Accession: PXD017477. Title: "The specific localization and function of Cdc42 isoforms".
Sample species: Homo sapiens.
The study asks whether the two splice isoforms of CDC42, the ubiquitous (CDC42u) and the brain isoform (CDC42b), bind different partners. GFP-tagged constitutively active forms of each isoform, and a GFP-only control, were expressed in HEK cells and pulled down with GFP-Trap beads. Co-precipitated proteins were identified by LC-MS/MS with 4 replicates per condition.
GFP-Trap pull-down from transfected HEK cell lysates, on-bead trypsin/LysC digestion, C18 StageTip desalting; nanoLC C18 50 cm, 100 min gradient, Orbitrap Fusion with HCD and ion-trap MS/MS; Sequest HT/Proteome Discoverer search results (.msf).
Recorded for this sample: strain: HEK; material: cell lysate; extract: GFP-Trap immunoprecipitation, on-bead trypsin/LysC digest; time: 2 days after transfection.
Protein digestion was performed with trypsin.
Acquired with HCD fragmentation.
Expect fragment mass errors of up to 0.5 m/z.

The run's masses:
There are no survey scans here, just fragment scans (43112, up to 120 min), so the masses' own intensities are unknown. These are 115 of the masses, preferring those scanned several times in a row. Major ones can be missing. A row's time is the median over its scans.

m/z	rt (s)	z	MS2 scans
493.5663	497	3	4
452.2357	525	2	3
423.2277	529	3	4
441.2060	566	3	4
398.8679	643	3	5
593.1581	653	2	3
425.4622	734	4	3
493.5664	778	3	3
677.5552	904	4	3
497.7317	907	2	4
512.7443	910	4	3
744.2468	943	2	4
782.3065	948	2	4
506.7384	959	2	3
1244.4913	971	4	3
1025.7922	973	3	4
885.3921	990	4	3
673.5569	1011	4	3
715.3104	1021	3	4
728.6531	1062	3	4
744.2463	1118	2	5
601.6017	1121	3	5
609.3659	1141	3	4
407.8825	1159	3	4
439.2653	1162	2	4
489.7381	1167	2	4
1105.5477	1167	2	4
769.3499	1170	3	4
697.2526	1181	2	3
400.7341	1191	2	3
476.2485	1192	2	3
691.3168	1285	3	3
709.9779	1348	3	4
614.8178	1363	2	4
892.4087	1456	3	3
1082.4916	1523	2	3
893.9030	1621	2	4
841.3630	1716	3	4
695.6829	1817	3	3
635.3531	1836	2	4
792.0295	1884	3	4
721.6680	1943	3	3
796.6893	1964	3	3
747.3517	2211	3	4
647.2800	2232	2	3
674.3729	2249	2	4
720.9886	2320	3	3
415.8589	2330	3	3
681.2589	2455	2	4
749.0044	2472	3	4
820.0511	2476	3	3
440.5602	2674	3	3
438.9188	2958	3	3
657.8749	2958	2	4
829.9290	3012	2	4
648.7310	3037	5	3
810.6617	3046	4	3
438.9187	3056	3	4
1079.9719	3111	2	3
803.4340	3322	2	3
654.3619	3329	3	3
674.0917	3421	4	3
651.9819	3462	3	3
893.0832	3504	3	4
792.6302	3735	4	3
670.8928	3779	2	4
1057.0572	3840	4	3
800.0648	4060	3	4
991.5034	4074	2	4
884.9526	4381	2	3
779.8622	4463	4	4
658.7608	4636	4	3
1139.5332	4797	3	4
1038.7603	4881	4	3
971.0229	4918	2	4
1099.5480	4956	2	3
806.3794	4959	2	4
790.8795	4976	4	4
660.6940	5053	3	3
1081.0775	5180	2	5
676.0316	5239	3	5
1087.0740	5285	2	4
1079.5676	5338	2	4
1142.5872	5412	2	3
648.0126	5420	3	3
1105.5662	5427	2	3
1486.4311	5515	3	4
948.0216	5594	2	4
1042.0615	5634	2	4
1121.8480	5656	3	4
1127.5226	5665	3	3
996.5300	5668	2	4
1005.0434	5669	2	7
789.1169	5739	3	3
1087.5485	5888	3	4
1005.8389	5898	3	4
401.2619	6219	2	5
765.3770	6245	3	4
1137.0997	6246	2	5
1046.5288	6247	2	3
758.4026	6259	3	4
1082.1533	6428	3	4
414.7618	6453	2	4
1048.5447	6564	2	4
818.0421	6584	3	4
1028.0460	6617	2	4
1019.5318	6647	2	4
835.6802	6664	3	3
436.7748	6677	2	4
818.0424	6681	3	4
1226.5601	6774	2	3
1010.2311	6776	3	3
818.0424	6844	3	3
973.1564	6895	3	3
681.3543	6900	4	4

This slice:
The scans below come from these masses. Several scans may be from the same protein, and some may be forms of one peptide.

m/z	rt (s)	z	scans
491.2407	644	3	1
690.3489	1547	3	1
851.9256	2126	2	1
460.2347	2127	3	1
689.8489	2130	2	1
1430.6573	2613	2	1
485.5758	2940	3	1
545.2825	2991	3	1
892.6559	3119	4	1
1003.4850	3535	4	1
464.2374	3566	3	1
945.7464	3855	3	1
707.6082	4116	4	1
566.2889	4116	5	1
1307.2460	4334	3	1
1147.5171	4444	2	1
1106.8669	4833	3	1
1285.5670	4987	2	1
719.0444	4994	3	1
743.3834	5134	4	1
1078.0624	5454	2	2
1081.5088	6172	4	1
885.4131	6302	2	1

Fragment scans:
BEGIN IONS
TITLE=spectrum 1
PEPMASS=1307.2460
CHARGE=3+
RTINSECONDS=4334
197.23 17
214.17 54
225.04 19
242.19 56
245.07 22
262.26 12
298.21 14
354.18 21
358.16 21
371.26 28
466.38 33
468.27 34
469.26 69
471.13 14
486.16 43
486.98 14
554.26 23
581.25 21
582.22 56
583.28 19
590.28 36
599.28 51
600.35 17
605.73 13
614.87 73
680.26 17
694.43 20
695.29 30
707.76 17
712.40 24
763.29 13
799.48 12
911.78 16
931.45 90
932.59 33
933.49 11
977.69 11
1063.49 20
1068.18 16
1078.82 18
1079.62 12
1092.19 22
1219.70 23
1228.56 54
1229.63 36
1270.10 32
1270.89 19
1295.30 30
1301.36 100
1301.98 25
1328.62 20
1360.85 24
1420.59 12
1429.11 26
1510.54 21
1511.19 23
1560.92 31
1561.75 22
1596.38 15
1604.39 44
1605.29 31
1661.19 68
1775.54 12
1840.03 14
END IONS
Assignment: QLEDILSTYCVDNNQGGPGEDGAQGEPAEPEDAEKSR via the M+1 peak
Probability: 0.35
Competing matches: QLEDILSTYCVDNN[+0.9840]QGGPGEDGAQGEPAEPEDAEKSR, 0.15; QLEDILSTYCVDN[+0.9840]NQGGPGEDGAQGEPAEPEDAEKSR, 0.15; QLEDILSTYCVDNNQ[+0.9840]GGPGEDGAQGEPAEPEDAEKSR, 0.10
Fragment assignments (top candidate):
a2	214.17
b2-NH3	225.04
b2	242.19
y2-NH3	245.07
y2	262.26
b3-NH3	354.18
b3	371.26
y8 2+	466.38
b4-H2O	468.27
b4	486.16
b4 isotope	486.98
b5-H2O	581.25
b5-NH3	582.22
b5-NH3 isotope	583.28
y5	590.28
b5	599.28
b5 isotope	600.35
y11 2+	614.87
b6-H2O	694.43
b6-NH3	695.29
y13 2+	707.76
b6	712.40
b7	799.48
y8	931.45
y8 isotope	932.59
b9 or y21 2+	1063.49
y22 2+	1092.19
y11	1228.56
y11 isotope	1229.63
y25 2+	1270.10
y29 2+	1510.54
y30 2+	1560.92
y31 2+	1604.39
y32 2+	1661.19

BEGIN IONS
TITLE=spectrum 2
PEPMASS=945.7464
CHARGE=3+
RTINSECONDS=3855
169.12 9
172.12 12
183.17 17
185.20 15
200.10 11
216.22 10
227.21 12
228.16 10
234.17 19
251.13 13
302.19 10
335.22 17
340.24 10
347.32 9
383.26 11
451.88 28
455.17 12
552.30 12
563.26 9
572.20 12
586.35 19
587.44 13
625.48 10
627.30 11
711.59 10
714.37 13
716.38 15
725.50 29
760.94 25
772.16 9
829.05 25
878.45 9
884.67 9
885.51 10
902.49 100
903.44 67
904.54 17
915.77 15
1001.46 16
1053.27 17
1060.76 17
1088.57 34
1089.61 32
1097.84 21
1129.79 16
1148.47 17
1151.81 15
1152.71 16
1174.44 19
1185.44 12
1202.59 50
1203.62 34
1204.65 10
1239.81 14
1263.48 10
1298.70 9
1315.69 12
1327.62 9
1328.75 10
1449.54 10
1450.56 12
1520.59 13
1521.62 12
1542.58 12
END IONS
Assignment: LHGGFDSDCSEDGEALNGEPELDLTSK
Probability: 0.90
Fragment assignments:
b4 2+	183.17
y2	234.17
b2	251.13
y3	335.22
y8 2+	451.88
y5	563.26
b6	627.30
b7	714.37
b14-H2O 2+	716.38
b14 2+	725.50
b15 2+	760.94
y8-NH3	885.51
y8	902.49
y8 isotope	903.44
b10-H2O	1001.46
y10	1088.57
b11	1148.47
y11	1202.59
y11 isotope	1203.62
b12	1263.48
y12-NH3	1298.70
y12	1315.69
b14	1449.54
b15	1520.59
b15 isotope	1521.62

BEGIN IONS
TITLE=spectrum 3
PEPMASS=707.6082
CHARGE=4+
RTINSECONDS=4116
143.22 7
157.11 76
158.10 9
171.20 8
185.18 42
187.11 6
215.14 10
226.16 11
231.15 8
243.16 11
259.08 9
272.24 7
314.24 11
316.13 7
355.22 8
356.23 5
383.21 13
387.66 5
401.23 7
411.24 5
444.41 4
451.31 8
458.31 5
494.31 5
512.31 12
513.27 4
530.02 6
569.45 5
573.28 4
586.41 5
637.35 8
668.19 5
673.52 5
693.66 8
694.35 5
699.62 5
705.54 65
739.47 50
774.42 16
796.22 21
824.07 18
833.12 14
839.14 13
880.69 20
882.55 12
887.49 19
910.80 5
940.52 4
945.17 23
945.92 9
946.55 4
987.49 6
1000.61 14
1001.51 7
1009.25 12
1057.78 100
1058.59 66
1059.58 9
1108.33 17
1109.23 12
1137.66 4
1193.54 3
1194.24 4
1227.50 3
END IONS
Assignment: ALEEGLTPQEICDKYHIIHADIYR
Probability: 0.90
Fragment assignments:
y1-H2O or a2	157.11
b2	185.18
y3 2+	226.16
b3	314.24
y6 2+	387.66
y7 2+	444.41
y3	451.31
y9 2+	569.45
y5	637.35
y17 3+	705.54
y18 3+	739.47
y6	774.42
y13 2+	824.07
y21 3+	839.14
y14 2+	880.69
y7	887.49
y15 2+	945.17
y8	1000.61
y8 isotope	1001.51
y16 2+	1009.25
y17 2+	1057.78
y18 2+	1108.33
y9	1137.66

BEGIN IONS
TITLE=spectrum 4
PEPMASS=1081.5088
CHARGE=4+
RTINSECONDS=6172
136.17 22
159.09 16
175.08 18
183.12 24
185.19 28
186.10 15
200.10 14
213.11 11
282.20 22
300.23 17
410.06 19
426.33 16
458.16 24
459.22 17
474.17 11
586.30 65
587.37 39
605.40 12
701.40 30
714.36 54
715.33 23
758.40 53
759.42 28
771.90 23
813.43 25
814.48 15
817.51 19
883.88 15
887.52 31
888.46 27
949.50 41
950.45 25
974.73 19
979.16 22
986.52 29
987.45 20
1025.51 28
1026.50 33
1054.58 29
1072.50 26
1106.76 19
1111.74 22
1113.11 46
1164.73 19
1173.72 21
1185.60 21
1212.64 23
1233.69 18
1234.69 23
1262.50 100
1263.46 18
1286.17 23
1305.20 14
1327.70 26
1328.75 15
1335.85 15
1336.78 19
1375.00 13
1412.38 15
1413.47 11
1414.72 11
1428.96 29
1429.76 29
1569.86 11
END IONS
Assignment: EMQEN[+0.9840]DASMRDVVFNYLHATAFQGTPLAQAVEGPSENVR
Probability: 0.35
Competing matches: EMQENDASMRDVVFN[+0.9840]YLHATAFQGTPLAQAVEGPSENVR, 0.20; EMQ[+0.9840]ENDASMRDVVFNYLHATAFQGTPLAQAVEGPSENVR, 0.15
Fragment assignments (top candidate):
Imm-Y	136.17
y1	175.08
y5-H2O	586.30
y6	701.40
y7	758.40
y7 isotope	759.42
y8	887.52
y9	986.52
y9 isotope	987.45
y21 2+	1072.50
y11	1185.60
b21 2+	1212.64
b22 2+	1286.17
y25 2+	1335.85
b28 2+	1569.86

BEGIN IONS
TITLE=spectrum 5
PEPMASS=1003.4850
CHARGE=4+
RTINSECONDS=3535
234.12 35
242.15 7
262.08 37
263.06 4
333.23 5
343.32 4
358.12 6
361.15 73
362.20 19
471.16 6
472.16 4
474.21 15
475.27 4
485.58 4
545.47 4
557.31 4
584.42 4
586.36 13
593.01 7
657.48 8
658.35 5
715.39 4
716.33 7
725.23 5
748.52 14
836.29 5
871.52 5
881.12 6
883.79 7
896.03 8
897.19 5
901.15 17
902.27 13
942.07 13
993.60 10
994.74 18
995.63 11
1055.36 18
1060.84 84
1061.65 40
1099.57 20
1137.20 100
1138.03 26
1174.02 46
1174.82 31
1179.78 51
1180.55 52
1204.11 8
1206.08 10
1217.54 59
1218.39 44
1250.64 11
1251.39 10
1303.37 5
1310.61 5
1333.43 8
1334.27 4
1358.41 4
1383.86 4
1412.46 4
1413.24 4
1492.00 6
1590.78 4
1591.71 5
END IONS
Assignment: NFVIQGGDPTGTGTGGESYWGKPFKDEFRPNLSHTGR via the M+1 peak
Probability: 0.70
Competing matches: NFVIQGGDPTGTGTGGESYWGKPFKDEFRPN[+0.9840]LSHTGR, 0.05; NFVIQ[+0.9840]GGDPTGTGTGGESYWGKPFKDEFRPNLSHTGR, 0.05
Fragment assignments (top candidate):
a2	234.12
b2	262.08
b3	361.15
b3 isotope	362.20
b4	474.21
b4 isotope	475.27
y5	557.31
y10 2+	593.01
y11 2+	657.48
b7	716.33
y15 2+	901.15
y25 3+	942.07
y17 2+	993.60
y27 3+	994.74
y29 3+	1060.84
y32 3+	1137.20
y33 3+	1179.78
y34 3+	1217.54
y35 3+	1250.64
y23 2+	1333.43
y24 2+	1383.86
y25 2+	1412.46

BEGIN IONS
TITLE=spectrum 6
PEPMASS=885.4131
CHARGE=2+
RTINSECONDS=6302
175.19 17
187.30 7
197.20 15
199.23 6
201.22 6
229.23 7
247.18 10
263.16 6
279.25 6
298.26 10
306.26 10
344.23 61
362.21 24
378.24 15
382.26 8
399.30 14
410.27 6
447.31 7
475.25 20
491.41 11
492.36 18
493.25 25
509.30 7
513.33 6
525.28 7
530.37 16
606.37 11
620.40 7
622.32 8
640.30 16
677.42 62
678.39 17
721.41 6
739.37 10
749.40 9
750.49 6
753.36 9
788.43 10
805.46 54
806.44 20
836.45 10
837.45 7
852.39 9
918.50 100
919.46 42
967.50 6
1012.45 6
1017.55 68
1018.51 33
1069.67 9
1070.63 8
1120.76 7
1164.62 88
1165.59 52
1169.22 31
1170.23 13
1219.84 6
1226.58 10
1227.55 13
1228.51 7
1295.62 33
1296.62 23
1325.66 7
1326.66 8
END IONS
Assignment: IDDMMFVLQGQWMR
Probability: 0.99
Fragment assignments:
y1	175.19
a2	201.22
b2	229.23
y2	306.26
b3	344.23
a4	447.31
b4	475.25
y3	492.36
y8 2+	509.30
b5	606.37
y4	620.40
y5	677.42
y5 isotope	678.39
b6	753.36
y6-NH3	788.43
y6	805.46
y6 isotope	806.44
b7	852.39
y7	918.50
y7 isotope	919.46
y8	1017.55
y8 isotope	1018.51
y9	1164.62
y9 isotope	1165.59
y10	1295.62
y10 isotope	1296.62

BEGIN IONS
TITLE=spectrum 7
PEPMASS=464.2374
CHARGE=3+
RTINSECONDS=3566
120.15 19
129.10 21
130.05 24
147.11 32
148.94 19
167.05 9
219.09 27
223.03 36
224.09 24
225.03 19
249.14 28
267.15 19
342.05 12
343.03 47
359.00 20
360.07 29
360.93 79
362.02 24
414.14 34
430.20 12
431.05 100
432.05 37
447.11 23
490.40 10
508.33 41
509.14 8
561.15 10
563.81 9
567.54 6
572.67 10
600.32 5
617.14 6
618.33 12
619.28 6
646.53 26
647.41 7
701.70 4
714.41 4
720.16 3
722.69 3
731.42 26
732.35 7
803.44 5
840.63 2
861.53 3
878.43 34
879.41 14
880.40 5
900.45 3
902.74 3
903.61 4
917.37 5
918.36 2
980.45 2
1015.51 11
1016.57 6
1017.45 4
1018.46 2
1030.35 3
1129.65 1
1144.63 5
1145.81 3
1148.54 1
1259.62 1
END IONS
Assignment: VFEHFLENLDK
Probability: 0.99
Fragment assignments:
Imm-F	120.15
y1-H2O	129.10
y1-NH3	130.05
y1	147.11
a2	219.09
y8 2+	508.33
y9-H2O 2+	563.81
y9 2+	572.67
y5-H2O	600.32
y5	618.33
y5 isotope	619.28
y10 2+	646.53
y6-NH3	714.41
y6	731.42
y6 isotope	732.35
y7-NH3	861.53
y7	878.43
y7 isotope	879.41
y8	1015.51
b9	1129.65
y9	1144.63
y9 isotope	1145.81

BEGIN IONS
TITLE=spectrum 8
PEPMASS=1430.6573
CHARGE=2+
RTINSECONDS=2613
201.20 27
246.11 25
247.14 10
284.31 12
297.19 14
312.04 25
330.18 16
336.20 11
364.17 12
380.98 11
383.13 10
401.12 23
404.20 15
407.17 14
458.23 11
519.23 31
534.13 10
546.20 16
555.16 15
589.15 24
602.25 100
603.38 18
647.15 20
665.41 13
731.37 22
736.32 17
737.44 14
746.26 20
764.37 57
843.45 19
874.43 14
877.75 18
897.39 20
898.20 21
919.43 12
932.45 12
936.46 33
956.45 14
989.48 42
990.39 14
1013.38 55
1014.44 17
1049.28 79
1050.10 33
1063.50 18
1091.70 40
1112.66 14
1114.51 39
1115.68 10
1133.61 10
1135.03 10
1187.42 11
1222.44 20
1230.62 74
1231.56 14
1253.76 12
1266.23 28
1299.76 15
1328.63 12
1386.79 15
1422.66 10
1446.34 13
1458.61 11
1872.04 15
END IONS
Assignment: VTEAPCYPGAPSTEASGQTGPQEPTSARA
Probability: 0.90
Fragment assignments:
b2	201.20
y2	246.11
b3-H2O	312.04
b3	330.18
b4-H2O	383.13
b4	401.12
y4	404.20
y6	602.25
y6 isotope	603.38
y7	731.37
a7	736.32
b7-H2O	746.26
b7	764.37
b8-H2O	843.45
y19 2+	936.46
y9	956.45
b10	989.48
b10 isotope	990.39
y10	1013.38
y10 isotope	1014.44
y22 2+	1049.28
y11	1114.51
y11 isotope	1115.68
y25 2+	1230.62
y26 2+	1266.23
y13	1299.76
y14	1386.79
y19	1872.04

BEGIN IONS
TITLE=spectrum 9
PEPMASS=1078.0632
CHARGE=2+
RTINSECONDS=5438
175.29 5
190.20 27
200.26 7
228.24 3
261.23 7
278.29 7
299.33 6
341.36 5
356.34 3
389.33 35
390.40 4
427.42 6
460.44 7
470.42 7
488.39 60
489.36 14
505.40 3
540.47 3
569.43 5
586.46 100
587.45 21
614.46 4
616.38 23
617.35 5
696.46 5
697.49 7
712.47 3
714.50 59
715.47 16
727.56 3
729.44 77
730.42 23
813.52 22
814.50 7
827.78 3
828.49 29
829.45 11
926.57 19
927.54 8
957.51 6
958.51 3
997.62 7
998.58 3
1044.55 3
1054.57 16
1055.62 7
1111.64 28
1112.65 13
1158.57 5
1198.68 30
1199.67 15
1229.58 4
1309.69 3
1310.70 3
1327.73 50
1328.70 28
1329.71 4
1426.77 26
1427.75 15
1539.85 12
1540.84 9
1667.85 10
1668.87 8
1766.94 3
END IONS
Assignment: GTNSSAVPLSQGQVVVSPPSSR via the M+1 peak
Probability: 0.85
Fragment assignments:
y1	175.29
b7	617.35
b8-H2O	696.46
b8-NH3	697.49
b8	714.50
b8 isotope	715.47
y7	729.44
y7 isotope	730.42
y8	828.49
y8 isotope	829.45
y9	927.54
y10	1055.62
y11	1112.65
y13	1327.73
y13 isotope	1328.70

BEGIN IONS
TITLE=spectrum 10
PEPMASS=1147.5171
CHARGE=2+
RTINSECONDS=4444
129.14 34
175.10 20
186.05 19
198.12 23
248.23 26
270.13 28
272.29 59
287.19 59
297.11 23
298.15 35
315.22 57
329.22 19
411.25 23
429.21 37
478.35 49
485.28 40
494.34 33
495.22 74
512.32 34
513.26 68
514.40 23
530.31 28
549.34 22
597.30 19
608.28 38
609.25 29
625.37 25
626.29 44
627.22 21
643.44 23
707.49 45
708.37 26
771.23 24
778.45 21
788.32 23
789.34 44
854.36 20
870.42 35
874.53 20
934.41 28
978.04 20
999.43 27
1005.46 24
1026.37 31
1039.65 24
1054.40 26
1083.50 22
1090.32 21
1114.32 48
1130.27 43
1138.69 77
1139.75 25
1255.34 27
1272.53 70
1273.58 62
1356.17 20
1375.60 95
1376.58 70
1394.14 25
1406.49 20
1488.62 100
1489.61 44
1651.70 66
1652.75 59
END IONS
Assignment: QWNTLYLCGTDEYGTATETK
Probability: 0.90
Fragment assignments:
y1-H2O	129.14
y2	248.23
a2	287.19
b2-H2O	297.11
b2-NH3	298.15
b2	315.22
b3-H2O	411.25
b3	429.21
y4	478.35
b4-H2O	512.32
b4-NH3	513.26
b4-NH3 isotope	514.40
b4	530.31
y5	549.34
y11 2+	608.28
b5-H2O	625.37
b5-NH3	626.29
b5-NH3 isotope	627.22
b5	643.44
y7	707.49
y7 isotope	708.37
a6	778.45
b6-H2O	788.32
b6-NH3	789.34
y8	870.42
y9	999.43
b8-NH3	1005.46
y19 2+	1083.50
y10	1114.32
prec-H2O 2+	1138.69
y12	1272.53
y12 isotope	1273.58
y13	1375.60
y13 isotope	1376.58
y14	1488.62
y14 isotope	1489.61
y15	1651.70
y15 isotope	1652.75

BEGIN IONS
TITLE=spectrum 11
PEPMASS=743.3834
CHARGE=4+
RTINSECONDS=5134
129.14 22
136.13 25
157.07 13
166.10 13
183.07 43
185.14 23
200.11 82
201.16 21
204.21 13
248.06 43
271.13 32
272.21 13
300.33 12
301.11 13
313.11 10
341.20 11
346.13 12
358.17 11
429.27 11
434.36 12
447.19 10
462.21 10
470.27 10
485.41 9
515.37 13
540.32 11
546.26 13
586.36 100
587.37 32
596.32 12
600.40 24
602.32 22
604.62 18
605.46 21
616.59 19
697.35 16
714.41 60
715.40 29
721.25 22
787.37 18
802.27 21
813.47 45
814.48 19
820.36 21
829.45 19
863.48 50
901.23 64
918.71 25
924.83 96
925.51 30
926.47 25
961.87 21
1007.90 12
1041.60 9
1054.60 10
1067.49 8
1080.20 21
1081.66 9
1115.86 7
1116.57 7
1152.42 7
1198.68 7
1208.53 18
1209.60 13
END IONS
Assignment: unassigned

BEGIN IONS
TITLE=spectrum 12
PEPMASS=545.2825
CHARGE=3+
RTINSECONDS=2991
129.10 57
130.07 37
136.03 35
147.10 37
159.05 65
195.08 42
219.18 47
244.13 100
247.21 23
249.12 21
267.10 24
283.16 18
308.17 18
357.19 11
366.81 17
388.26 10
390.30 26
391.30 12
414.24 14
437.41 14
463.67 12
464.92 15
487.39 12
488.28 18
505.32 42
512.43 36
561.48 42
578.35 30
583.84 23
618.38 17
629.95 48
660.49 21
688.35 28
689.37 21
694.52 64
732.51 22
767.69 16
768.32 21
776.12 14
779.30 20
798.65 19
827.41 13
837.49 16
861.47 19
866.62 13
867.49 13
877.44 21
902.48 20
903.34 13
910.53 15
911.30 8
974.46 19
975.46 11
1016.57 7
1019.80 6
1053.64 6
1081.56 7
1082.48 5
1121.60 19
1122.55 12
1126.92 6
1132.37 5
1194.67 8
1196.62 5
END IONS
Compared with scan 7, the neutral mass is about 243.14 Da heavier. Shifted by that mass, divided by the ion's charge: scan 7's y1 to 390.30 (y3 here), y5 to 861.47 (y7 here), y6 to 974.46 (y8 here), y7 to 1121.60 (y9 here), y8 2+ to 629.95 (y10 2+ here).
Assignment: VFEHFLENLDKSR
Probability: 0.99
Fragment assignments:
a2	219.18
b2	247.21
y6 2+	366.81
y3	390.30
y4-H2O or b12 3+	487.39
y4	505.32
y12 3+	512.43
y9 2+	561.48
y5	618.38
y10 2+	629.95
b5	660.49
y11 2+	694.52
y6	732.51
y12 2+	768.32
y7	861.47
b7	902.48
b7 isotope	903.34
y8	974.46
y8 isotope	975.46
b8	1016.57
y9	1121.60
y9 isotope	1122.55

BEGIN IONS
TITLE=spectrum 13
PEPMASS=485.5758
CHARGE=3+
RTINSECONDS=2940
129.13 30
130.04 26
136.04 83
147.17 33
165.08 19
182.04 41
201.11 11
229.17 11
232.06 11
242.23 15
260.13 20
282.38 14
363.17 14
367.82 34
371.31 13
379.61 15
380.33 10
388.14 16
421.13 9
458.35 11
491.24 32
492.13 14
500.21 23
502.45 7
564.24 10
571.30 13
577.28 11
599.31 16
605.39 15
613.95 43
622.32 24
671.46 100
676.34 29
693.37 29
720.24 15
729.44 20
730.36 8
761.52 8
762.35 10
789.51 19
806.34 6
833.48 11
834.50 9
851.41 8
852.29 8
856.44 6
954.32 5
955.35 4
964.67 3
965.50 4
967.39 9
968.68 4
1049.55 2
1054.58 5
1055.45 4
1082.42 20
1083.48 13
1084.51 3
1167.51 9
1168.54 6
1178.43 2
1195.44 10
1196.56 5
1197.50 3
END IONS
Assignment: LDDRVYAMCQIK
Probability: 0.90
Fragment assignments:
y1-H2O	129.13
Imm-Y	136.04
y1	147.17
a2	201.11
b2	229.17
y2	260.13
y9 3+ or y3-NH3	371.31
y3	388.14
y4	491.24
y4 isotope	492.13
b4	500.21
a5	571.30
b5	599.31
y10 2+	613.95
y5	622.32
y11 2+	671.46
y6-NH3	676.34
y6	693.37
b6	762.35
b7	833.48
y7	856.44
b9-H2O	1049.55
b10-NH3	1178.43
b10	1195.44
b10 isotope	1196.56

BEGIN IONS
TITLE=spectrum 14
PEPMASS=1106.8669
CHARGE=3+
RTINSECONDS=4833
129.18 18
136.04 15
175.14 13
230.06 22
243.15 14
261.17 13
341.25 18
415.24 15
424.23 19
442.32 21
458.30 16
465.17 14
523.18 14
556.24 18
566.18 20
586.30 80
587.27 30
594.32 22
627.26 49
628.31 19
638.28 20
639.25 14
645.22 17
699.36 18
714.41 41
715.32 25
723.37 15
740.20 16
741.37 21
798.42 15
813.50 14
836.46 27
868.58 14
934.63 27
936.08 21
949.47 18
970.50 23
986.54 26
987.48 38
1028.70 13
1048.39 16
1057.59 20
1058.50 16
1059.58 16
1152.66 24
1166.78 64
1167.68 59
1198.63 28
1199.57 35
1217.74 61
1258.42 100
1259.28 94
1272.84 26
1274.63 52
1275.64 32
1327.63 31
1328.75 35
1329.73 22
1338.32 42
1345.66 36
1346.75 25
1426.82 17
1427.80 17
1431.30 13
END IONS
Assignment: ETTQNALQTPCYTPYYVAPEVLGPEKYDK
Probability: 0.90
Fragment assignments:
y1-H2O	129.18
Imm-Y	136.04
b4-H2O	442.32
b5-H2O	556.24
b6-H2O	627.26
b6-H2O isotope	628.31
b6	645.22
b7-NH3	741.37
y7	836.46
y16 2+	934.63
y8	949.47
b9-NH3	970.50
b9 or b17 2+	987.48
y9	1048.39
y20 2+	1166.78
y11	1274.63
y11 isotope	1275.64
y23-H2O 2+ or y12-NH3	1328.75
y12	1345.66
y12 isotope	1346.75
y13-H2O	1426.82
y13-NH3	1427.80

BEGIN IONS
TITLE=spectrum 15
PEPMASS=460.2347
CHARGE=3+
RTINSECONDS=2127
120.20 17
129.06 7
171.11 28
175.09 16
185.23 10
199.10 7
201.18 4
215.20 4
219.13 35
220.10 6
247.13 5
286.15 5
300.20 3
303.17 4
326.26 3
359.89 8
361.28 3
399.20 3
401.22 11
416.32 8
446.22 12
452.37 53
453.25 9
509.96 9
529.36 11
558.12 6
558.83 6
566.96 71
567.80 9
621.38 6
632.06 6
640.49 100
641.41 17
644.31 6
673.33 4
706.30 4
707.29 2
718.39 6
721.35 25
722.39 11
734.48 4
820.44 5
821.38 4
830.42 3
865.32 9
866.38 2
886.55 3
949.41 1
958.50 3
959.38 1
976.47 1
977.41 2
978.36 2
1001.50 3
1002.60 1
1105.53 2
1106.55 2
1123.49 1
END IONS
Assignment: VFNDCRDIIQR
Probability: 0.90
Fragment assignments:
Imm-F	120.20
y1	175.09
a2	219.13
b2	247.13
y2-NH3	286.15
y2	303.17
b3	361.28
y3-NH3	399.20
y6 2+	401.22
y3	416.32
y7 2+	452.37
y8 2+	509.96
y4	529.36
y9 2+	566.96
y10 2+	640.49
y5	644.31
y8-NH3	1001.50
y8-NH3 isotope	1002.60

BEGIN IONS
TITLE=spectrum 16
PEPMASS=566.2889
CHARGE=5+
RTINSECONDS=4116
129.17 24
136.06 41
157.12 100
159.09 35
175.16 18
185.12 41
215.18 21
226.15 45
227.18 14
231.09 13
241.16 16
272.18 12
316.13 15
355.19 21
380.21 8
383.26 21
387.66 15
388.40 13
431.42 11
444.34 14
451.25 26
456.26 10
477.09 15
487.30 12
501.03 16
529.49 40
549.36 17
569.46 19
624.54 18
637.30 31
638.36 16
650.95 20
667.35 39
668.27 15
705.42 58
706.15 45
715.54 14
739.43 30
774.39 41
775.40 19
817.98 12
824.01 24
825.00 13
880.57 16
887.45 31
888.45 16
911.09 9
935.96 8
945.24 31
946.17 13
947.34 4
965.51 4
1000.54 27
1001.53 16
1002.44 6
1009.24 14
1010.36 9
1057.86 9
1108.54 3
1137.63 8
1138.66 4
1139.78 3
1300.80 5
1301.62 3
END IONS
Same neutral mass as scan 3, in a different charge state and at about the same time. Recurring here: that scan's y9 2+, y13 2+, y14 2+, y15 2+, y16 2+, y17 2+, y17 3+ and y18 2+.
Assignment: ALEEGLTPQEICDKYHIIHADIYR
Probability: 0.90
Fragment assignments:
Imm-Y	136.06
a2 or y1-H2O	157.12
y1	175.16
b2	185.12
y3 2+	226.15
y6 2+	387.66
y7 2+	444.34
y3	451.25
y8 2+	501.03
y9 2+	569.46
y5	637.30
y5 isotope	638.36
y10 2+	650.95
y17 3+	705.42
y6	774.39
y6 isotope	775.40
y13 2+	824.01
y14 2+	880.57
y7	887.45
y7 isotope	888.45
y15-H2O 2+	935.96
y15 2+	945.24
y8	1000.54
y8 isotope	1001.53
y16 2+	1009.24
y17 2+	1057.86
y18 2+	1108.54
y9	1137.63
y9 isotope	1138.66
y10	1300.80
y10 isotope	1301.62

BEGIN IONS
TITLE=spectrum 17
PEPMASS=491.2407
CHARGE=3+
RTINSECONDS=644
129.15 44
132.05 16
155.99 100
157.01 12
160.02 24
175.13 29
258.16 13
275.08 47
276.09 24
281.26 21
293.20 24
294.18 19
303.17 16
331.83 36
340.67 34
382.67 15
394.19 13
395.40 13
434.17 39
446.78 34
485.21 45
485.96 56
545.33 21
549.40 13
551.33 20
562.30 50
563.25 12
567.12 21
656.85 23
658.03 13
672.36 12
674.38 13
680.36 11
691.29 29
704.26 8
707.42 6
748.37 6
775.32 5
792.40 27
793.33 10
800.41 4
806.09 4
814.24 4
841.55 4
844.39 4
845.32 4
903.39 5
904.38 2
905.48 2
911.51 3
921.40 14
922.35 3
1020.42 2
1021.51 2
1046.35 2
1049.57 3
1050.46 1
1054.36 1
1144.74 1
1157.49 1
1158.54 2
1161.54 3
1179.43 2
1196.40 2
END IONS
Assignment: RHEKETEQMQR
Probability: 0.99
Fragment assignments:
a1	129.15
y1	175.13
y2	303.17
b5-H2O 2+	331.83
b5 2+	340.67
b6-NH3 2+ or b6-H2O 2+	382.67
y3	434.17
b7-H2O 2+	446.78
prec-H2O 3+	485.21
y4-NH3	545.33
b4	551.33
y4	562.30
y4 isotope	563.25
b5	680.36
y5	691.29
y6-NH3	775.32
y6	792.40
y6 isotope	793.33
y7-H2O	903.39
y7	921.40
y7 isotope	922.35
b8-H2O	1020.42
y8	1049.57
y8 isotope	1050.46
y9-NH3	1161.54

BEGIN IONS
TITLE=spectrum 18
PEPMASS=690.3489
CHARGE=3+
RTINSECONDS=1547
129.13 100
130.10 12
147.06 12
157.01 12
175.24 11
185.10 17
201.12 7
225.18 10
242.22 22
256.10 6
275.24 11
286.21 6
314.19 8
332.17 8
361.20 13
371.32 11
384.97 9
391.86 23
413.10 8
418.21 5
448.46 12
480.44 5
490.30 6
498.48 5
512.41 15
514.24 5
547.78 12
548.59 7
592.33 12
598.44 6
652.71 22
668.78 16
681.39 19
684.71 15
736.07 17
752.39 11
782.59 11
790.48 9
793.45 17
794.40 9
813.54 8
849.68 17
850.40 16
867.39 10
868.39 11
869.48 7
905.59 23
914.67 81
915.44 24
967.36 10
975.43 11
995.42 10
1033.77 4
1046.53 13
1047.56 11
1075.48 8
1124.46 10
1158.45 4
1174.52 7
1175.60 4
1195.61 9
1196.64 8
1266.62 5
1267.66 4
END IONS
Assignment: LKELDEEHSQELKEWR
Probability: 0.99
Fragment assignments:
y1	175.24
b2-NH3	225.18
b2	242.22
y2	361.20
b3	371.32
y3	490.30
prec-H2O 3+	684.71
y11 2+	736.07
b13 2+	790.48
y12 2+	793.45
y13 2+	850.40
y14-H2O 2+	905.59
y14 2+	914.67
y8	1075.48
y9-NH3	1195.61
y9-NH3 isotope	1196.64

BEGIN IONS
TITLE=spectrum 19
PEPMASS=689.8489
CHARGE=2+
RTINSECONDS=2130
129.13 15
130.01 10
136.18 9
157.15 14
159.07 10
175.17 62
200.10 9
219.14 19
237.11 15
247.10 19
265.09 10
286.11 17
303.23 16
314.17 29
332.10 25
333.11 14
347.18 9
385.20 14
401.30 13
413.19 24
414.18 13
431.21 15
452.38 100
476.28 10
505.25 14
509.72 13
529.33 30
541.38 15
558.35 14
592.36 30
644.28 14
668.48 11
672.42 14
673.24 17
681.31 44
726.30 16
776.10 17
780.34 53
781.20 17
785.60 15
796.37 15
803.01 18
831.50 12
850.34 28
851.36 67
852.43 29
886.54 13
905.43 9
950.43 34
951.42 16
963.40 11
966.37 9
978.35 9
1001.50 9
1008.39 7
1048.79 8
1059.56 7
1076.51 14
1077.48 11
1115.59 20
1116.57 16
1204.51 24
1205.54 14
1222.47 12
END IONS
Same neutral mass as scan 15, at another charge and at about the same time. The peaks in common include scan 15's b2, y1, y2, y4, y5, y7 2+ and y8 2+.
Assignment: VFNDCRDIIQR
Probability: 0.90
Fragment assignments:
y1-H2O	157.15
y1	175.17
a2	219.14
b2	247.10
y2-NH3	286.11
y2	303.23
y7 2+	452.38
b4	476.28
y8 2+	509.72
y4	529.33
y5	644.28
prec-H2O 2+	681.31
b7	850.34
b8	963.40
y8-NH3	1001.50
b9-NH3	1059.56
b9	1076.51
b9 isotope	1077.48
b10	1204.51
b10 isotope	1205.54

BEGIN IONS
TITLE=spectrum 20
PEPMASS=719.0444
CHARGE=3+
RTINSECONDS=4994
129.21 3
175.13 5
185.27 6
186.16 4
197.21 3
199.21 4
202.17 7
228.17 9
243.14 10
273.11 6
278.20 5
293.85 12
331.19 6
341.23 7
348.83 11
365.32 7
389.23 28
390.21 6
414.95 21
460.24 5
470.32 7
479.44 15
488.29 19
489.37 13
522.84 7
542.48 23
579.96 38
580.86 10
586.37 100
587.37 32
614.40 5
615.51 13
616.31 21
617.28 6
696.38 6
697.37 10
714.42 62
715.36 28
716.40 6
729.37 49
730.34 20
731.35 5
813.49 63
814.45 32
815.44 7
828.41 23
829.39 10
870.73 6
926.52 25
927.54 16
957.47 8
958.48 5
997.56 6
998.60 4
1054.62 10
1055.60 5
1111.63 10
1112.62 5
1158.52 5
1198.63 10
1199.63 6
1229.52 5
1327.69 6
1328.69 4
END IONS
Assignment: GTNSSAVPLSQGQVVVSPPSSR via the M+1 peak
Probability: 0.99
Fragment assignments:
y1	175.13
b3	273.11
y3-H2O	331.19
y7 2+	365.32
y8 2+	414.95
b13 2+	614.40
b7	617.28
b8-H2O	696.38
b8-NH3	697.37
b8	714.42
b8 isotope	715.36
y7	729.37
y7 isotope	730.34
y8	828.41
y8 isotope	829.39
y9	927.54
y13	1327.69
y13 isotope	1328.69

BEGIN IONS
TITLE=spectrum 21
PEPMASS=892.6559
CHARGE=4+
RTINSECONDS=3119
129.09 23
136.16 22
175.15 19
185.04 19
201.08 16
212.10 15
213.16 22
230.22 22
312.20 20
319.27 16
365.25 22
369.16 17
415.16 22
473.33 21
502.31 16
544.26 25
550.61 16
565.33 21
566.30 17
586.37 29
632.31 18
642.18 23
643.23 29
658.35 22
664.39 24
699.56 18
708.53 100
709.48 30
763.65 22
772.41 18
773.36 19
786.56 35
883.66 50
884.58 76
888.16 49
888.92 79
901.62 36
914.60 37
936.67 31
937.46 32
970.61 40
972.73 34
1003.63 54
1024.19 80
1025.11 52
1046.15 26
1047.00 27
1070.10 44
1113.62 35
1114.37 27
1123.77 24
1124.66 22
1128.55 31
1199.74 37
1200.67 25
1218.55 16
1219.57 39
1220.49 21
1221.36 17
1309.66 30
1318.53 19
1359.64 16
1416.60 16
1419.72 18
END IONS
Assignment: QTMAEVFEKEQSICAAEEQPAEDGQGETNKNR
Probability: 0.90
Fragment assignments:
y1	175.15
b2-H2O	212.10
b2-NH3	213.16
b2	230.22
b4-NH3	415.16
y9 2+	502.31
b5-NH3	544.26
y5	632.31
b6-H2O	642.18
y13 2+	708.53
y14 2+	772.41
b16 2+	883.66
prec-H2O 4+	888.16
y16 2+	901.62
y18 2+	972.73
y9	1003.63
y19 2+	1024.19
y29 3+	1070.10
y30 3+	1113.62
y12	1318.53

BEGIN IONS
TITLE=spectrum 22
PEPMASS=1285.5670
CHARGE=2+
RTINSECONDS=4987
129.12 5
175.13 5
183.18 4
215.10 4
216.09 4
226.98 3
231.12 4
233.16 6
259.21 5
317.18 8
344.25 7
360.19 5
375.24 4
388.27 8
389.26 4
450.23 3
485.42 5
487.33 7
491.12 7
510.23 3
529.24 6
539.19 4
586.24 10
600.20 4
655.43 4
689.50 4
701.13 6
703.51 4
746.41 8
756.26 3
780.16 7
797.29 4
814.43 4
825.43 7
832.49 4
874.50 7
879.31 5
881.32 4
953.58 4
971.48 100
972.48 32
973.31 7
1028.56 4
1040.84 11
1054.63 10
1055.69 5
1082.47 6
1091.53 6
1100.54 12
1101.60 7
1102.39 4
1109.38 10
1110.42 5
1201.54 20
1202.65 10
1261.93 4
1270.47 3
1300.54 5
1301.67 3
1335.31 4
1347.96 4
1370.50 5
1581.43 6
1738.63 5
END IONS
Assignment: M[+15.9949]T[-18.0106]EEPLMCAYCVTEPGAGSDVAGIK
Probability: 0.15
Competing matches: MT[-18.0106]EEPLM[+15.9949]CAYCVTEPGAGSDVAGIK, 0.10; M[+15.9949]TE[-18.0106]EPLMCAYCVTEPGAGSDVAGIK, 0.05; M[+15.9949]TEE[-18.0106]PLMCAYCVTEPGAGSDVAGIK, 0.05
Fragment assignments (top candidate):
y1-H2O	129.12
b2	231.12
y3	317.18
b3	360.19
y4	388.27
y5	487.33
b5	586.24
y7	689.50
y8	746.41
y10	874.50
y11-H2O	953.58
y11	971.48
y11 isotope	972.48
y12-H2O	1082.47
y12	1100.54
y12 isotope	1101.60
y13	1201.54
y13 isotope	1202.65
b11	1270.47

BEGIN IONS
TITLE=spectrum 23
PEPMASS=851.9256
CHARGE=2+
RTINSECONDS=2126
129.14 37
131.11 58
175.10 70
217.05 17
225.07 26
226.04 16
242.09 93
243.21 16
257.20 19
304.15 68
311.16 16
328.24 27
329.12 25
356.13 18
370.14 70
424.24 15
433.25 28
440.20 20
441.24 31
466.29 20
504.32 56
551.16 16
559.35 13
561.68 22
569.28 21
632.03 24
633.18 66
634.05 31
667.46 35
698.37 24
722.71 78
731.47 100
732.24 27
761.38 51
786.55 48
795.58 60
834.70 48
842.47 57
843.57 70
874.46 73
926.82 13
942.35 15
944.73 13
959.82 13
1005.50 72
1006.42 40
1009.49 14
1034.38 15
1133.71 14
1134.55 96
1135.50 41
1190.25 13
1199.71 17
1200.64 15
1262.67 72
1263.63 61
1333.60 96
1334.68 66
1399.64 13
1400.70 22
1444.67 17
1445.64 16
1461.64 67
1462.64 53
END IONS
Assignment: LQQAQEMLKEAEER
Probability: 0.99
Fragment assignments:
y1	175.10
b2-NH3	225.07
b2	242.09
y2	304.15
b3	370.14
b4-NH3	424.24
y3	433.25
b4	441.24
y4	504.32
b5-H2O	551.16
b5	569.28
y10 2+	632.03
y5	633.18
y5 isotope	634.05
y11 2+	667.46
b6	698.37
y12 2+	731.47
y6	761.38
y13 2+	795.58
y7	874.46
b8	942.35
y8	1005.50
y8 isotope	1006.42
y9	1134.55
y9 isotope	1135.50
b10	1199.71
b10 isotope	1200.64
y10	1262.67
y10 isotope	1263.63
y11	1333.60
y11 isotope	1334.68
b12	1399.64
y12-NH3	1444.67
y12-NH3 isotope	1445.64
y12	1461.64
y12 isotope	1462.64

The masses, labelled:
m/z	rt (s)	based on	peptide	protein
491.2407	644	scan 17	RHEKETEQMQR	SLK
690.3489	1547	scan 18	LKELDEEHSQELKEWR	SLK
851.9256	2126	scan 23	LQQAQEMLKEAEER	TXLNA
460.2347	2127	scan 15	VFNDCRDIIQR	GNAS (or a close relative)
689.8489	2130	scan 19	VFNDCRDIIQR	GNAS (or a close relative)
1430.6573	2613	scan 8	VTEAPCYPGAPSTEASGQTGPQEPTSARA	TXLNA
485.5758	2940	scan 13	LDDRVYAMCQIK	SEC24B
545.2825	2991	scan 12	VFEHFLENLDKSR	PRIM1
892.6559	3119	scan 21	QTMAEVFEKEQSICAAEEQPAEDGQGETNKNR	SEC63
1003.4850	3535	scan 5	NFVIQGGDPTGTGTGGESYWGKPFKDEFRPNLSHTGR via the M+1 peak (modification uncertain)	PPIL2
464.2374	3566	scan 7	VFEHFLENLDK	PRIM1
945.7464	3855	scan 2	LHGGFDSDCSEDGEALNGEPELDLTSK	GTPBP1
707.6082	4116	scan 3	ALEEGLTPQEICDKYHIIHADIYR	MARS1
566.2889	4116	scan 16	ALEEGLTPQEICDKYHIIHADIYR	MARS1
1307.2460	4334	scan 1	QLEDILSTYCVDNNQGGPGEDGAQGEPAEPEDAEKSR via the M+1 peak (only a guess)	TXLNA, if the peptide is right
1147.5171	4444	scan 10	QWNTLYLCGTDEYGTATETK	MARS1
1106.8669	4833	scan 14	ETTQNALQTPCYTPYYVAPEVLGPEKYDK	MAPKAPK3
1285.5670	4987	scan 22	M[+15.9949]T[-18.0106]EEPLMCAYCVTEPGAGSDVAGIK (only a guess)	ACADM, if the peptide is right
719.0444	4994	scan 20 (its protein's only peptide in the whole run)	GTNSSAVPLSQGQVVVSPPSSR via the M+1 peak	ZMYM6 (rests on one peptide)
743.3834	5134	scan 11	no label	-
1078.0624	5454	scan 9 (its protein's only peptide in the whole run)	GTNSSAVPLSQGQVVVSPPSSR via the M+1 peak	ZMYM6 (rests on one peptide)
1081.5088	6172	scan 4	EMQEN[+0.9840]DASMRDVVFNYLHATAFQGTPLAQAVEGPSENVR (only a guess)	UQCRC1, if the peptide is right
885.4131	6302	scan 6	IDDMMFVLQGQWMR	UQCRC1

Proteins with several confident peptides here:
- Scans 3, 10 and 16: 2 peptides of Methionine--tRNA ligase, cytoplasmic (MARS1, P56192). These scans cover residues 302-345 of its 900 residues.
- Scans 7 and 12: 2 peptides of DNA primase small subunit (PRIM1, P49642). These scans cover residues 394-406 of its 420 residues.
- Scans 8 and 23: 2 peptides of Alpha-taxilin (TXLNA, P40222). These scans cover residues 341-354 and 518-546 of its 546 residues. Scan 1 may belong here too.
- Scans 17 and 18: 2 peptides of STE20-like serine/threonine-protein kinase (SLK, Q9H2G2). These scans cover residues 1041-1051 and 1164-1179 of its 1235 residues.